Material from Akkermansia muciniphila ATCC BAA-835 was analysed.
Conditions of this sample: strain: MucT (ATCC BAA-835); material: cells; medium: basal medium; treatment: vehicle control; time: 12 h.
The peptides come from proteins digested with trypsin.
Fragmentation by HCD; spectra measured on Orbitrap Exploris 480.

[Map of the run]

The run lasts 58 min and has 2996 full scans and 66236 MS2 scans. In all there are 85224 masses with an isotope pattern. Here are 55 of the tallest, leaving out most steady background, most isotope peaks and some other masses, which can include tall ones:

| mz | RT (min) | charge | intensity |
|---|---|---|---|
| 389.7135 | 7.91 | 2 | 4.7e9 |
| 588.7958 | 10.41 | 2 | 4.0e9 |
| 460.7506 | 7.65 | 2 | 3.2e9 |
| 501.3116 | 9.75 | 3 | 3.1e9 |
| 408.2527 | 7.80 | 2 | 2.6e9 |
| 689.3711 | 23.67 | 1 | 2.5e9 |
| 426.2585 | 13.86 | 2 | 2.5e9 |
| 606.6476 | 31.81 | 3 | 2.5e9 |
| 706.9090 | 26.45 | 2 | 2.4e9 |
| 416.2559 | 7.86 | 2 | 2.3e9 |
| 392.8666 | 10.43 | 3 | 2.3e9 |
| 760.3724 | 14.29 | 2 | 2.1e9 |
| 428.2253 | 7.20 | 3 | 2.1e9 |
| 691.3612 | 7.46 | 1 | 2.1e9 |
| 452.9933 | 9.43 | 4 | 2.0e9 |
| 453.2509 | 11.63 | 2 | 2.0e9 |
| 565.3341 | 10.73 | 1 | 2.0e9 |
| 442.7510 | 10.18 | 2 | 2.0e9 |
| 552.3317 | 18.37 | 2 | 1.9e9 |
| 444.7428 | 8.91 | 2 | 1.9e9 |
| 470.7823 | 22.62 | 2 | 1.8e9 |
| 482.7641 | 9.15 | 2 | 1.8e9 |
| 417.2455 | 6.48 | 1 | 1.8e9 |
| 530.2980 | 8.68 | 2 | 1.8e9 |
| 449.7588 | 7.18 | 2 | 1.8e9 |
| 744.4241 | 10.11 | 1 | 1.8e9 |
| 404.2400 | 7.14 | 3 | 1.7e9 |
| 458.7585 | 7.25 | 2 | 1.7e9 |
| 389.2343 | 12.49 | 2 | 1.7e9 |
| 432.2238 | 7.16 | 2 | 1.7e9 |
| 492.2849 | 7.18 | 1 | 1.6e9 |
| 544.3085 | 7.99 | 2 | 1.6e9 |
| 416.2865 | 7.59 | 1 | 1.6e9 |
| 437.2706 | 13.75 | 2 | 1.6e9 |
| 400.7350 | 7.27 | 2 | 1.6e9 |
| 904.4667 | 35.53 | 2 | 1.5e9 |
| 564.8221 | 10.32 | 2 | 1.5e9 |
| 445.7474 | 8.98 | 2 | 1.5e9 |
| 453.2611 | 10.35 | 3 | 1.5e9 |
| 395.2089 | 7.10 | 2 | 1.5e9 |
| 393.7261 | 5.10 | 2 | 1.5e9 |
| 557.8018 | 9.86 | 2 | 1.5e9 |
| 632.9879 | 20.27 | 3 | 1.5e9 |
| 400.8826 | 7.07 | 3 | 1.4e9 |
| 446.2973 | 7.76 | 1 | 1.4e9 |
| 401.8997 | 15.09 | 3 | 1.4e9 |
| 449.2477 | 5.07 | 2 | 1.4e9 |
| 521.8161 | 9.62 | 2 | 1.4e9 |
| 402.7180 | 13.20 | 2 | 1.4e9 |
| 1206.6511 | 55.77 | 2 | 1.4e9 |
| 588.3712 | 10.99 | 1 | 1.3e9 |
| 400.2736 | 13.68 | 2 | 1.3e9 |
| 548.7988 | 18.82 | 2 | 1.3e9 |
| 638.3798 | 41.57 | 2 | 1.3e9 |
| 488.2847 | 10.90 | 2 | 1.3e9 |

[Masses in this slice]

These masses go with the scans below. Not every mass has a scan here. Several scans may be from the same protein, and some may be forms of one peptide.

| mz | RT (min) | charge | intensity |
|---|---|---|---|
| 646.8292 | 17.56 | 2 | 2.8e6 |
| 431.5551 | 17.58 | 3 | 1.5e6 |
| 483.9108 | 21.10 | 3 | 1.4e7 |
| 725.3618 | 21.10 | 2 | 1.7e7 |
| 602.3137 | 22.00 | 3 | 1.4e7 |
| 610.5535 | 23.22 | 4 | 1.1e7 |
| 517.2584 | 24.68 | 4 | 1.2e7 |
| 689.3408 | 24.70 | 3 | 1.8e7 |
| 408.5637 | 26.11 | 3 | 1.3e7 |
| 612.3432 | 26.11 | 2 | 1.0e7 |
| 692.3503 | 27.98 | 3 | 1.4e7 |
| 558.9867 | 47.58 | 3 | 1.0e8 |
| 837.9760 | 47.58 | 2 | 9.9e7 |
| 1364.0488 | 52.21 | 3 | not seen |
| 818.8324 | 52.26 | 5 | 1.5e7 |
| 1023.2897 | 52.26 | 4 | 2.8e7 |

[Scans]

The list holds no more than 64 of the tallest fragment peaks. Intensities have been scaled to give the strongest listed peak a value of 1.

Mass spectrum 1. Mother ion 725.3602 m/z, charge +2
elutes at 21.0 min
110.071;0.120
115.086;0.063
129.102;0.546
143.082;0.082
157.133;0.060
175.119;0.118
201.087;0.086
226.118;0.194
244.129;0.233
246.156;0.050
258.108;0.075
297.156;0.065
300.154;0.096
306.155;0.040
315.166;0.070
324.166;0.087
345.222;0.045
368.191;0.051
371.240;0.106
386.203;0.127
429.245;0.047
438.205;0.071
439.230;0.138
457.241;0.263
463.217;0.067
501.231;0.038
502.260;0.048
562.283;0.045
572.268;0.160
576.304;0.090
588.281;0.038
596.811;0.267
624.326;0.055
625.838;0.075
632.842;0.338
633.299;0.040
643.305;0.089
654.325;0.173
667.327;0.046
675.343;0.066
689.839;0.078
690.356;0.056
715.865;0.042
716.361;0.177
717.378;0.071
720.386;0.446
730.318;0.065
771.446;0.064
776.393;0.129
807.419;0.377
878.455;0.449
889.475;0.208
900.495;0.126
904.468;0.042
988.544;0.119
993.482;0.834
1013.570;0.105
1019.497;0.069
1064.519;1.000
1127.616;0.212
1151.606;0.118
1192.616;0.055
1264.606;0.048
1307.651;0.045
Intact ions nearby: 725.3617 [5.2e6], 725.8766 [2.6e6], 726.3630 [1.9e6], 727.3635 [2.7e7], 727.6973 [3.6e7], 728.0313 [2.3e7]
ID: AADKADASPFMVAR (confidence 99%)
Peak labels: 115.09 = a2, 143.08 = b2, 175.12 = y1, 244.13 = internal DK, 246.16 = y2, 258.11 = b3, 315.17 = internal ADK, 345.22 = y3, 368.19 = b4-H2O, 386.20 = b4, 429.25 = a5, 439.23 = b5-H2O, 457.24 = b5, 572.27 = b6, 596.81 = y11²⁺, 643.31 = b7, 654.33 = y12²⁺, 689.84 = y13²⁺, 716.36 = prec-H2O²⁺, 720.39 = y6, 807.42 = y7, 878.46 = y8, 993.48 = y9, 1064.52 = y10, 1192.62 = y11, 1307.65 = y12
Probably co-isolated: AEVYVLTKEEGGR [z=2] - 201.09 = b2, 300.15 = b3, 463.22 = b4, 562.28 = b5, 675.34 = y6, 776.39 = y7, 889.48 = y8, 988.54 = y9, 1151.61 = y10

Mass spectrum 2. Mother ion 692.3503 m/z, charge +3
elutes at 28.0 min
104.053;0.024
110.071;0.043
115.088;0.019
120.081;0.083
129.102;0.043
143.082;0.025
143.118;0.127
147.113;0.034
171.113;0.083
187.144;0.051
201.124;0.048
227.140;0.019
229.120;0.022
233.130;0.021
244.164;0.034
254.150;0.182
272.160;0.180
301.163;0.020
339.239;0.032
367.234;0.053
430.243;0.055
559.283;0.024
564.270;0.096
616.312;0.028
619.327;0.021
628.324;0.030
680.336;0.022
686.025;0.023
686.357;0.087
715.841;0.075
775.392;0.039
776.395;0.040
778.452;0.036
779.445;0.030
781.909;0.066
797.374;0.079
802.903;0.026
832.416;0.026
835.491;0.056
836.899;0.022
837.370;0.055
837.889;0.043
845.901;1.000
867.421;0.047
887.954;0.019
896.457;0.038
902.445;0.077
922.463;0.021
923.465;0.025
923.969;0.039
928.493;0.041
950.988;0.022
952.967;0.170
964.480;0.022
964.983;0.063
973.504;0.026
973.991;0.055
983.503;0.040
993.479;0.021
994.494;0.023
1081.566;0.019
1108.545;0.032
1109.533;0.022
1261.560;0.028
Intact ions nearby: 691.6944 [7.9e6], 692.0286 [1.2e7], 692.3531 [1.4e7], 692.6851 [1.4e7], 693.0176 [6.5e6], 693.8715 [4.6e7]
ID: GITLPYAQRENSWEAPSR (confidence 90%)
Peak labels: 143.12 = a2, 171.11 = b2, 244.16 = a3, 254.15 = b3-H2O, 272.16 = b3, 367.23 = b4-H2O, 430.24 = y4, 559.28 = y5, 715.84 = y12²⁺, 797.37 = y13²⁺, 836.90 = y14-H2O²⁺, 845.90 = y14²⁺, 902.45 = y15²⁺, 952.97 = y16²⁺
Probably co-isolated: GSRPMVFFANMGPLRQHK [z=3] - 147.11 = y1, 301.16 = b3, 628.32 = b6, 775.39 = b7, 835.49 = y7, 922.46 = b8

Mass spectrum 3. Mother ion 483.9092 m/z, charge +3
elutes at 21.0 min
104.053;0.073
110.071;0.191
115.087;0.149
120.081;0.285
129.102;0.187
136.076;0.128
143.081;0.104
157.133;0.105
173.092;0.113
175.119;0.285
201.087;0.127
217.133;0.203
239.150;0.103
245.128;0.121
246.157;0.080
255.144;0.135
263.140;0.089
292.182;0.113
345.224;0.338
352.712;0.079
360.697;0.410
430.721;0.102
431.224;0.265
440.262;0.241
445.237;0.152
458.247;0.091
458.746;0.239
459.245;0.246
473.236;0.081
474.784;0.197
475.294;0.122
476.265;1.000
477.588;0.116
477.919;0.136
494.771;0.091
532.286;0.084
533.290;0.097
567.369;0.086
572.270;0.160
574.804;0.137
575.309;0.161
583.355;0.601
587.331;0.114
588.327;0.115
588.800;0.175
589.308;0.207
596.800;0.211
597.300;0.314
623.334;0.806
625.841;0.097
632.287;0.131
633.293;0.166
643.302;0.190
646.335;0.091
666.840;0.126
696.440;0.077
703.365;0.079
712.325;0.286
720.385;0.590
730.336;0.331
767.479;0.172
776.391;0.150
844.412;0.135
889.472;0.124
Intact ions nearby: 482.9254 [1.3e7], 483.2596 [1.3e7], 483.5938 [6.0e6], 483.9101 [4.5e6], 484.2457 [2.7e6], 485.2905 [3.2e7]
Same neutral mass as scan 1, in a different charge state and at about the same time. The peaks in common include scan 1's b2, b6, b7, y1, y2, y3 and y6.
ID: AADKADASPFMVAR (confidence 99%)
Peak labels: 104.05 = M immonium, 115.09 = a2, 120.08 = F immonium, 143.08 = b2, 175.12 = y1, 217.13 = internal PF-CO, 245.13 = internal PF, 246.16 = y2, 345.22 = y3, 360.70 = y6²⁺, 430.72 = y8-H2O²⁺, 476.27 = y4, 572.27 = b6, 623.33 = y5, 643.30 = b7, 703.37 = y6-NH3, 712.33 = b8-H2O, 720.39 = y6, 730.34 = b8
Probably co-isolated: VRFEGRDFPAPR [z=3] - 440.26 = y4, 532.29 = b4, 587.33 = y5, 589.31 = b5

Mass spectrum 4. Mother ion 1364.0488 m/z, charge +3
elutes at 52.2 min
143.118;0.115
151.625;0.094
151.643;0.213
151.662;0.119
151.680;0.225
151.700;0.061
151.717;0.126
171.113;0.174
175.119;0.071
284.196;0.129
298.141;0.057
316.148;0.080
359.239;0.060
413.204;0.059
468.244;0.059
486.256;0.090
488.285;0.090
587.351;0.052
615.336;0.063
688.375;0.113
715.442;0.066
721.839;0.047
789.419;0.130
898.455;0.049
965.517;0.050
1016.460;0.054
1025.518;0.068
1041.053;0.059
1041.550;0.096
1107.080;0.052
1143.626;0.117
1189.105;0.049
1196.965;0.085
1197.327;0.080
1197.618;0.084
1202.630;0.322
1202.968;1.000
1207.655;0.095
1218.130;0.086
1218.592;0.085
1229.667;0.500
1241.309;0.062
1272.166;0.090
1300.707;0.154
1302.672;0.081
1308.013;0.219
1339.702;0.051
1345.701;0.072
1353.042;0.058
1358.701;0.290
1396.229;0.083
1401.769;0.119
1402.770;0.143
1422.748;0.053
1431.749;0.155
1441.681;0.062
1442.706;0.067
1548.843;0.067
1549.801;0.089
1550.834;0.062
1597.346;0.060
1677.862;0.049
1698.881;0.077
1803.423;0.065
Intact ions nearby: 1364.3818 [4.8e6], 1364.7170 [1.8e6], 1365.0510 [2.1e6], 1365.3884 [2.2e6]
ID: AVLSDPISDFLTRLKNASLAGNEEFTAPCSNIKVEIAR (confidence 90%)
Peak labels: 143.12 = a2, 171.11 = b2, 175.12 = y1, 284.20 = b3, 298.14 = internal LSD-H2O, 316.15 = internal LSD, 359.24 = y3, 413.20 = internal LSDP, 468.24 = b5-H2O, 486.26 = b5, 488.29 = y4, 587.35 = y5, 615.34 = y11²⁺, 715.44 = y6, 898.46 = b9, 1229.67 = y11, 1300.71 = y12, 1401.77 = y13, 1402.77 = y13 isotope, 1677.86 = y15

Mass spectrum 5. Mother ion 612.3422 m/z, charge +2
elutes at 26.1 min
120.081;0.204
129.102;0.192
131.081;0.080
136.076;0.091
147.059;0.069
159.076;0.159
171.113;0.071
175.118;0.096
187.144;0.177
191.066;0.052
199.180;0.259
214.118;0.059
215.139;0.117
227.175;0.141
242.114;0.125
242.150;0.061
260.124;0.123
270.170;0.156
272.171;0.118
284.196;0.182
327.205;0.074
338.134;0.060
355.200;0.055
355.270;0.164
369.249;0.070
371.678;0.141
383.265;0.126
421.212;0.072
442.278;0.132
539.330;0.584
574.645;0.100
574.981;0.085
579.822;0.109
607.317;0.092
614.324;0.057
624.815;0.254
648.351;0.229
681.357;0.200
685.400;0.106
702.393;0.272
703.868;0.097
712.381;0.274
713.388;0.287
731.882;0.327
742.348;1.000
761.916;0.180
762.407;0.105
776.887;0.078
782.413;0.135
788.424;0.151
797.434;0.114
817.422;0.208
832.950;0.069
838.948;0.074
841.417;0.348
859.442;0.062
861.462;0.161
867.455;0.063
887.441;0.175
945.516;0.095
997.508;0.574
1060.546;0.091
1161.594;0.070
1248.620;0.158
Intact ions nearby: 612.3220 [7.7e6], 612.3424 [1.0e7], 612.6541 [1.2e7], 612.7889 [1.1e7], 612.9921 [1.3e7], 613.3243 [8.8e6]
ID: LLGVVPMHAMR (confidence 99%)
Peak labels: 175.12 = y1, 199.18 = a2, 227.18 = b2, 284.20 = b3, 355.27 = a4, 369.25 = internal LGVV, 371.68 = y6²⁺, 383.27 = b4, 421.21 = y7²⁺, 742.35 = y6, 841.42 = y7, 997.51 = y9

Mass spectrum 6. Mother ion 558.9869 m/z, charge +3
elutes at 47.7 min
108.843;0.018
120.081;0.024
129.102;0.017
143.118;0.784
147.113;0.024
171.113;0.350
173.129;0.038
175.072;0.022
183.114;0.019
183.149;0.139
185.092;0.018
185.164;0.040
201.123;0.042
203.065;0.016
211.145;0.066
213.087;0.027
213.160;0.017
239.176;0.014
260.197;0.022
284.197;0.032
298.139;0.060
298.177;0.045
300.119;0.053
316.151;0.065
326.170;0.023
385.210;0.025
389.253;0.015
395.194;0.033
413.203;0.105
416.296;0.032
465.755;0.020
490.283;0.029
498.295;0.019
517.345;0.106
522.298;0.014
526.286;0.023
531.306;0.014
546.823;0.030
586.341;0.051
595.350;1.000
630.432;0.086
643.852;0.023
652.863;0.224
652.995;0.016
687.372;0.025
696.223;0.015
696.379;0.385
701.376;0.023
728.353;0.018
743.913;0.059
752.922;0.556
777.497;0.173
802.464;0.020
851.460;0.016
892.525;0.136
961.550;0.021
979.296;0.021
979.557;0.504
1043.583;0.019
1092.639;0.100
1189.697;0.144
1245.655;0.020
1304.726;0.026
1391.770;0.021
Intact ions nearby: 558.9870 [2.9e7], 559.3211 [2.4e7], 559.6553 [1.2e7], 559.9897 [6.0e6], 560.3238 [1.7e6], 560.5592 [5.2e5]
ID: AVLSDPISDFLTRLK (confidence 99%)
Peak labels: 120.08 = F immonium, 129.10 = y1-H2O, 143.12 = a2, 147.11 = y1, 171.11 = b2, 173.13 = internal LS-CO, 175.07 = internal SD-CO, 183.11 = internal LS-H2O, 183.15 = internal PI-CO, 185.09 = internal DP-CO, 185.16 = internal VL-CO, 201.12 = internal LS, 203.07 = internal SD, 211.15 = internal PI, 213.09 = internal DP, 213.16 = internal VL, 260.20 = y2, 284.20 = b3, 298.14 = internal LSD-H2O, 298.18 = internal PIS, 300.12 = internal SDP, 316.15 = internal LSD, 326.17 = internal DPI, 389.25 = y6²⁺, 413.20 = internal LSDP, 416.30 = y3, 490.28 = y8²⁺, 517.35 = y4, 546.82 = y9²⁺, 586.34 = y10-H2O²⁺, 595.35 = y10²⁺, 630.43 = y5, 643.85 = y11-H2O²⁺, 652.86 = y11²⁺, 687.37 = y12-H2O²⁺, 743.91 = y13-H2O²⁺, 752.92 = y13²⁺, 777.50 = y6, 802.46 = y14²⁺, 892.53 = y7, 961.55 = y8-H2O, 979.56 = y8, 1092.64 = y9, 1189.70 = y10, 1304.73 = y11

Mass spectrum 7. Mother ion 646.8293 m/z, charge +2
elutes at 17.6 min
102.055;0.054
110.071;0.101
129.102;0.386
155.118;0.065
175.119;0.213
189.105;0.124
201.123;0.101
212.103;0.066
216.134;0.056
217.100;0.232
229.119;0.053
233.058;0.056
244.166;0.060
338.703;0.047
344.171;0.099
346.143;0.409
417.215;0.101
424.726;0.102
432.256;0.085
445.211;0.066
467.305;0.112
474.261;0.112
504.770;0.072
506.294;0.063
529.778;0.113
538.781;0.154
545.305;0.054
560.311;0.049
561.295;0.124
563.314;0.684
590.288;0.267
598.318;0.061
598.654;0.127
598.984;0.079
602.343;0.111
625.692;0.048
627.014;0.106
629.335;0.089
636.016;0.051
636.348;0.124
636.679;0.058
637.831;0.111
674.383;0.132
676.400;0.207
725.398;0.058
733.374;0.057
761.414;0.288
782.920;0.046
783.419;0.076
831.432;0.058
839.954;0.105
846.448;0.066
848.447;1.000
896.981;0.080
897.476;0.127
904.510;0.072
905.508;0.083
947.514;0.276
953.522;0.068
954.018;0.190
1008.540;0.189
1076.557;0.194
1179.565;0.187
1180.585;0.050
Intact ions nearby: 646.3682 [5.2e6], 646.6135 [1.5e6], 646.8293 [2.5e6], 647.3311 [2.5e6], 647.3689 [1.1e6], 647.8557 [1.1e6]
ID: LCEVSSLEKER (confidence 99%)
Peak labels: 102.06 = E immonium, 175.12 = y1, 189.11 = a2, 201.12 = internal SL, 217.10 = b2, 229.12 = internal EV, 233.06 = internal CE, 346.14 = b3, 417.22 = a4, 424.73 = y7²⁺, 432.26 = y3, 445.21 = b4, 474.26 = y8²⁺, 529.78 = y9-H2O²⁺, 538.78 = y9²⁺, 561.30 = y4, 590.29 = y10²⁺, 674.38 = y5, 761.41 = y6, 848.45 = y7, 947.51 = y8, 1076.56 = y9, 1179.57 = y10

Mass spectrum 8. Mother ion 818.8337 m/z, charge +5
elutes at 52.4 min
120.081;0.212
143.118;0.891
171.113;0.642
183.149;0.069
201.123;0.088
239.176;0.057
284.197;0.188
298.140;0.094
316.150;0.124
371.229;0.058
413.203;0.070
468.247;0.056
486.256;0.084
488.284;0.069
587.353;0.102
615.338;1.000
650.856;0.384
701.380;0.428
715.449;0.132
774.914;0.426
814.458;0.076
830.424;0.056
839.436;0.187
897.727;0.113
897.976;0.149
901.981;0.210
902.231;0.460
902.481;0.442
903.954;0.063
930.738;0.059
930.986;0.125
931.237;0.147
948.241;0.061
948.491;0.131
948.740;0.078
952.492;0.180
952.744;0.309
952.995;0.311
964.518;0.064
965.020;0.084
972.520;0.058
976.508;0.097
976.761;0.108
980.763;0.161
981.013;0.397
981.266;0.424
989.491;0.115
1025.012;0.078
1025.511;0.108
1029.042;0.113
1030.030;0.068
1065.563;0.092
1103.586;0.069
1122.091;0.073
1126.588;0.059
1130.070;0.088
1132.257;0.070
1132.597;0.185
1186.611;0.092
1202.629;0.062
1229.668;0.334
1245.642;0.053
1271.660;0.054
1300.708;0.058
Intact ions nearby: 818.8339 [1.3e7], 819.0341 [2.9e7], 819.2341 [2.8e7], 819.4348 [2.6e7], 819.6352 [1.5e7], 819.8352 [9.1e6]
The same neutral mass as scan 4, at another charge and at about the same time. Shared peaks include that scan's b3, b5, y4, y5, y6, y11, y11²⁺ and y12.
ID: AVLSDPISDFLTRLKNASLAGNEEFTAPCSNIKVEIAR (confidence 90%)
Peak labels: 120.08 = F immonium, 143.12 = a2, 171.11 = b2, 201.12 = internal LS, 284.20 = b3, 298.14 = internal LSD-H2O, 316.15 = internal LSD, 371.23 = b4, 413.20 = internal LSDP, 468.25 = b5-H2O, 486.26 = b5, 488.28 = y4, 587.35 = y5, 615.34 = y11²⁺, 650.86 = y12²⁺, 701.38 = y13²⁺, 715.45 = y6, 774.91 = y14²⁺, 830.42 = y15-H2O²⁺, 839.44 = y15²⁺, 903.95 = y16²⁺, 965.02 = b18²⁺, 989.49 = y18²⁺, 1025.01 = y19²⁺, 1025.51 = y19²⁺ isotope, 1132.26 = y31³⁺, 1132.60 = y31³⁺ isotope, 1229.67 = y11, 1271.66 = b24²⁺, 1300.71 = y12

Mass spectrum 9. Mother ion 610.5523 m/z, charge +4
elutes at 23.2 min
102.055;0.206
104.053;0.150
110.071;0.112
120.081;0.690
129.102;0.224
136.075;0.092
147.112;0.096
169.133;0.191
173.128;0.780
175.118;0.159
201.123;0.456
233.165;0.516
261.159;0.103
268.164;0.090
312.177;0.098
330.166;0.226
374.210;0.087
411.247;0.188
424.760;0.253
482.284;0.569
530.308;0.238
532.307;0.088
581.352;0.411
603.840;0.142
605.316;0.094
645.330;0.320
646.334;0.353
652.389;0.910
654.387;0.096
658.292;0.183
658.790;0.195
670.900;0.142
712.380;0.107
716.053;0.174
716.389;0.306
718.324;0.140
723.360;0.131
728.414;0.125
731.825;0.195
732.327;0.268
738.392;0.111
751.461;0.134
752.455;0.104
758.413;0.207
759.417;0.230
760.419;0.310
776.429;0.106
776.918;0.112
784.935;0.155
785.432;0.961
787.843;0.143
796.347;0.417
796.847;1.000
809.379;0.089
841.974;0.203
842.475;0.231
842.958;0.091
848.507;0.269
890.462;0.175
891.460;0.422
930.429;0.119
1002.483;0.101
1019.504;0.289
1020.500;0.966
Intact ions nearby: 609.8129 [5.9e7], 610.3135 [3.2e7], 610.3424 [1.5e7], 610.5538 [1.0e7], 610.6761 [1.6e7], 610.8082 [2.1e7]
ID: MNKAFEEHSPSGFEPVAVAVHR (confidence 90%)
Peak labels: 102.06 = E immonium, 104.05 = M immonium, 110.07 = H immonium, 120.08 = F immonium, 175.12 = y1, 268.16 = internal PVA, 312.18 = y2, 411.25 = y3, 424.76 = y8²⁺, 482.28 = y4, 581.35 = y5, 652.39 = y6, 658.29 = b12²⁺, 658.79 = b12²⁺ isotope, 731.83 = b13²⁺, 732.33 = b13²⁺ isotope, 751.46 = y7, 796.35 = b14²⁺, 848.51 = y8
Probably co-isolated: TVEMLDGVQAR [z=2] - 201.12 = b2, 330.17 = b3, 530.31 = y5, 645.33 = y6, 758.41 = y7

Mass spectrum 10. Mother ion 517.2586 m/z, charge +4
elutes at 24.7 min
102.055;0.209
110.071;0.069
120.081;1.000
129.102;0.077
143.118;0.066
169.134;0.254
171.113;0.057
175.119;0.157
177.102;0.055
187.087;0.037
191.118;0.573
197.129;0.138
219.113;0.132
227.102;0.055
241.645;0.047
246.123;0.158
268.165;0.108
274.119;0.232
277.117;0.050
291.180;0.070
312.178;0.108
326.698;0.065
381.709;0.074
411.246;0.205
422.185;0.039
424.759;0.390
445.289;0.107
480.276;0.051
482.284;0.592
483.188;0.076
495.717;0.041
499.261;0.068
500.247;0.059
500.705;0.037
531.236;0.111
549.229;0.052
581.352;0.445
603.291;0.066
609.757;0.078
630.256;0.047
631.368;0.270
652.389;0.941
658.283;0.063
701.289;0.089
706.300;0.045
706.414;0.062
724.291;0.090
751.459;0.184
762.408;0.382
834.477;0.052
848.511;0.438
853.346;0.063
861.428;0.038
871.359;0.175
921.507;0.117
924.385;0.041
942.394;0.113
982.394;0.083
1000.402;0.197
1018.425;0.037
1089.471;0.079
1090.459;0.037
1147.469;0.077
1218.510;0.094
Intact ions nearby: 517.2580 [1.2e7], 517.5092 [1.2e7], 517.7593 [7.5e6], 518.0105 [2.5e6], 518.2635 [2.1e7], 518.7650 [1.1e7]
Relative to scan 9, this peptide measures about 373.17 Da lighter. Shared peaks include that scan's y2, y3, y4, y5, y6, y7, y8 and y8²⁺. Shifted by that mass, divided by the ion's charge: scan 9's b14²⁺ to 609.76 (b11²⁺ here).
ID: AFEEHSPSGFEPVAVAVHR (confidence 99%)
Peak labels: 102.06 = E immonium, 110.07 = H immonium, 120.08 = F immonium, 143.12 = internal VA-CO, 169.13 = internal PV-CO, 171.11 = internal VA, 175.12 = y1, 191.12 = a2, 197.13 = internal PV, 219.11 = b2, 227.10 = internal EP, 241.65 = y4²⁺, 268.17 = internal PVA, 277.12 = internal FE, 291.18 = y5²⁺, 312.18 = y2, 326.70 = y6²⁺, 411.25 = y3, 424.76 = y8²⁺, 480.28 = y9-H2O²⁺, 482.28 = y4, 581.35 = y5, 609.76 = b11²⁺, 652.39 = y6, 658.28 = b12²⁺, 701.29 = b6, 751.46 = y7, 848.51 = y8, 924.39 = b9-H2O, 942.39 = b9, 1089.47 = b10, 1218.51 = b11

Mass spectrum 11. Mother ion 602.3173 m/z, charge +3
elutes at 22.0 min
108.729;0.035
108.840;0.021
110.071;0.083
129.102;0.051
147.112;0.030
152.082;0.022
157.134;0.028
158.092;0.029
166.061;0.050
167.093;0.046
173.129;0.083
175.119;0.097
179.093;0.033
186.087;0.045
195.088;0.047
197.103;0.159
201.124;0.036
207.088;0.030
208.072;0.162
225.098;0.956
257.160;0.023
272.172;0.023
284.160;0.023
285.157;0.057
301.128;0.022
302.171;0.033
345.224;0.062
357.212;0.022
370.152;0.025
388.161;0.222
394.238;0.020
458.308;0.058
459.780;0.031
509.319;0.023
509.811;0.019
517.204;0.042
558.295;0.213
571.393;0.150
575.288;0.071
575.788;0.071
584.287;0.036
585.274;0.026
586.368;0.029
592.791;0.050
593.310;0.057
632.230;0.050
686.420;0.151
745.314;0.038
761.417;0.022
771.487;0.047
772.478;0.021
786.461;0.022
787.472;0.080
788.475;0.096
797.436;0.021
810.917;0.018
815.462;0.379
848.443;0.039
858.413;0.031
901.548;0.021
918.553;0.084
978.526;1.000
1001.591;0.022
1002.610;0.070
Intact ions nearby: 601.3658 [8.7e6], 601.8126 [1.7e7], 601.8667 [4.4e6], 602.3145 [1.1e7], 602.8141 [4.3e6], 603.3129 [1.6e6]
ID: ALEKLC(pam)EVSSLEKER (confidence 30%)
Peak labels: 157.13 = a2, 158.09 = y1-NH3, 175.12 = y1, 761.42 = y6, 810.92 = y13²⁺, 848.44 = y7

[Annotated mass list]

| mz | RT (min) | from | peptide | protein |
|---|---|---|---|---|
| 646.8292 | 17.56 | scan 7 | LCEVSSLEKER | Cytochrome B561 (B2UPR1) |
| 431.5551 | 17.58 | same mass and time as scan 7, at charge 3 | LCEVSSLEKER | Cytochrome B561 (B2UPR1) |
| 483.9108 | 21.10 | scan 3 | AADKADASPFMVAR | Cytochrome B561 (B2UPR1) |
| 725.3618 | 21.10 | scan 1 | AADKADASPFMVAR | Cytochrome B561 (B2UPR1) |
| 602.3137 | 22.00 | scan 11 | ALEKLC(pam)EVSSLEKER (only a guess) | Cytochrome B561 (B2UPR1), if the peptide is right |
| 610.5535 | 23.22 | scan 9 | MNKAFEEHSPSGFEPVAVAVHR | Cytochrome B561 (B2UPR1) |
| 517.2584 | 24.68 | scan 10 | AFEEHSPSGFEPVAVAVHR | Cytochrome B561 (B2UPR1) |
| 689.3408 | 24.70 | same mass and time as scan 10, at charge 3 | AFEEHSPSGFEPVAVAVHR | Cytochrome B561 (B2UPR1) |
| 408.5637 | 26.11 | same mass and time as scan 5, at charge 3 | LLGVVPMHAMR | Cytochrome B561 (B2UPR1) |
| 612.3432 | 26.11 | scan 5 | LLGVVPMHAMR | Cytochrome B561 (B2UPR1) |
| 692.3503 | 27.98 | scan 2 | GITLPYAQRENSWEAPSR | Cytochrome B561 (B2UPR1) |
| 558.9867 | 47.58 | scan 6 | AVLSDPISDFLTRLK | rpsH |
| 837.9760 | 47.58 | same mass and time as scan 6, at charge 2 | AVLSDPISDFLTRLK | rpsH |
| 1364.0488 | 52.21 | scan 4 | AVLSDPISDFLTRLKNASLAGNEEFTAPCSNIKVEIAR | rpsH |
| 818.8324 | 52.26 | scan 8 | AVLSDPISDFLTRLKNASLAGNEEFTAPCSNIKVEIAR | rpsH |
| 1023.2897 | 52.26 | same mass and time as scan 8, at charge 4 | AVLSDPISDFLTRLKNASLAGNEEFTAPCSNIKVEIAR | rpsH |

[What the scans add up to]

- Scans 1, 2, 3, 5, 7, 9 and 10: 6 peptides of Cytochrome B561 (Amuc_2130, B2UPR1). These scans cover residues 57-74, 85-98, 107-139 and 146-156 of its 390 residues. Scan 11 may belong here too.
- Scans 4, 6 and 8: 2 peptides of Small ribosomal subunit protein uS8 (rpsH, B2UQM4). These scans cover residues 2-39 of its 133 residues.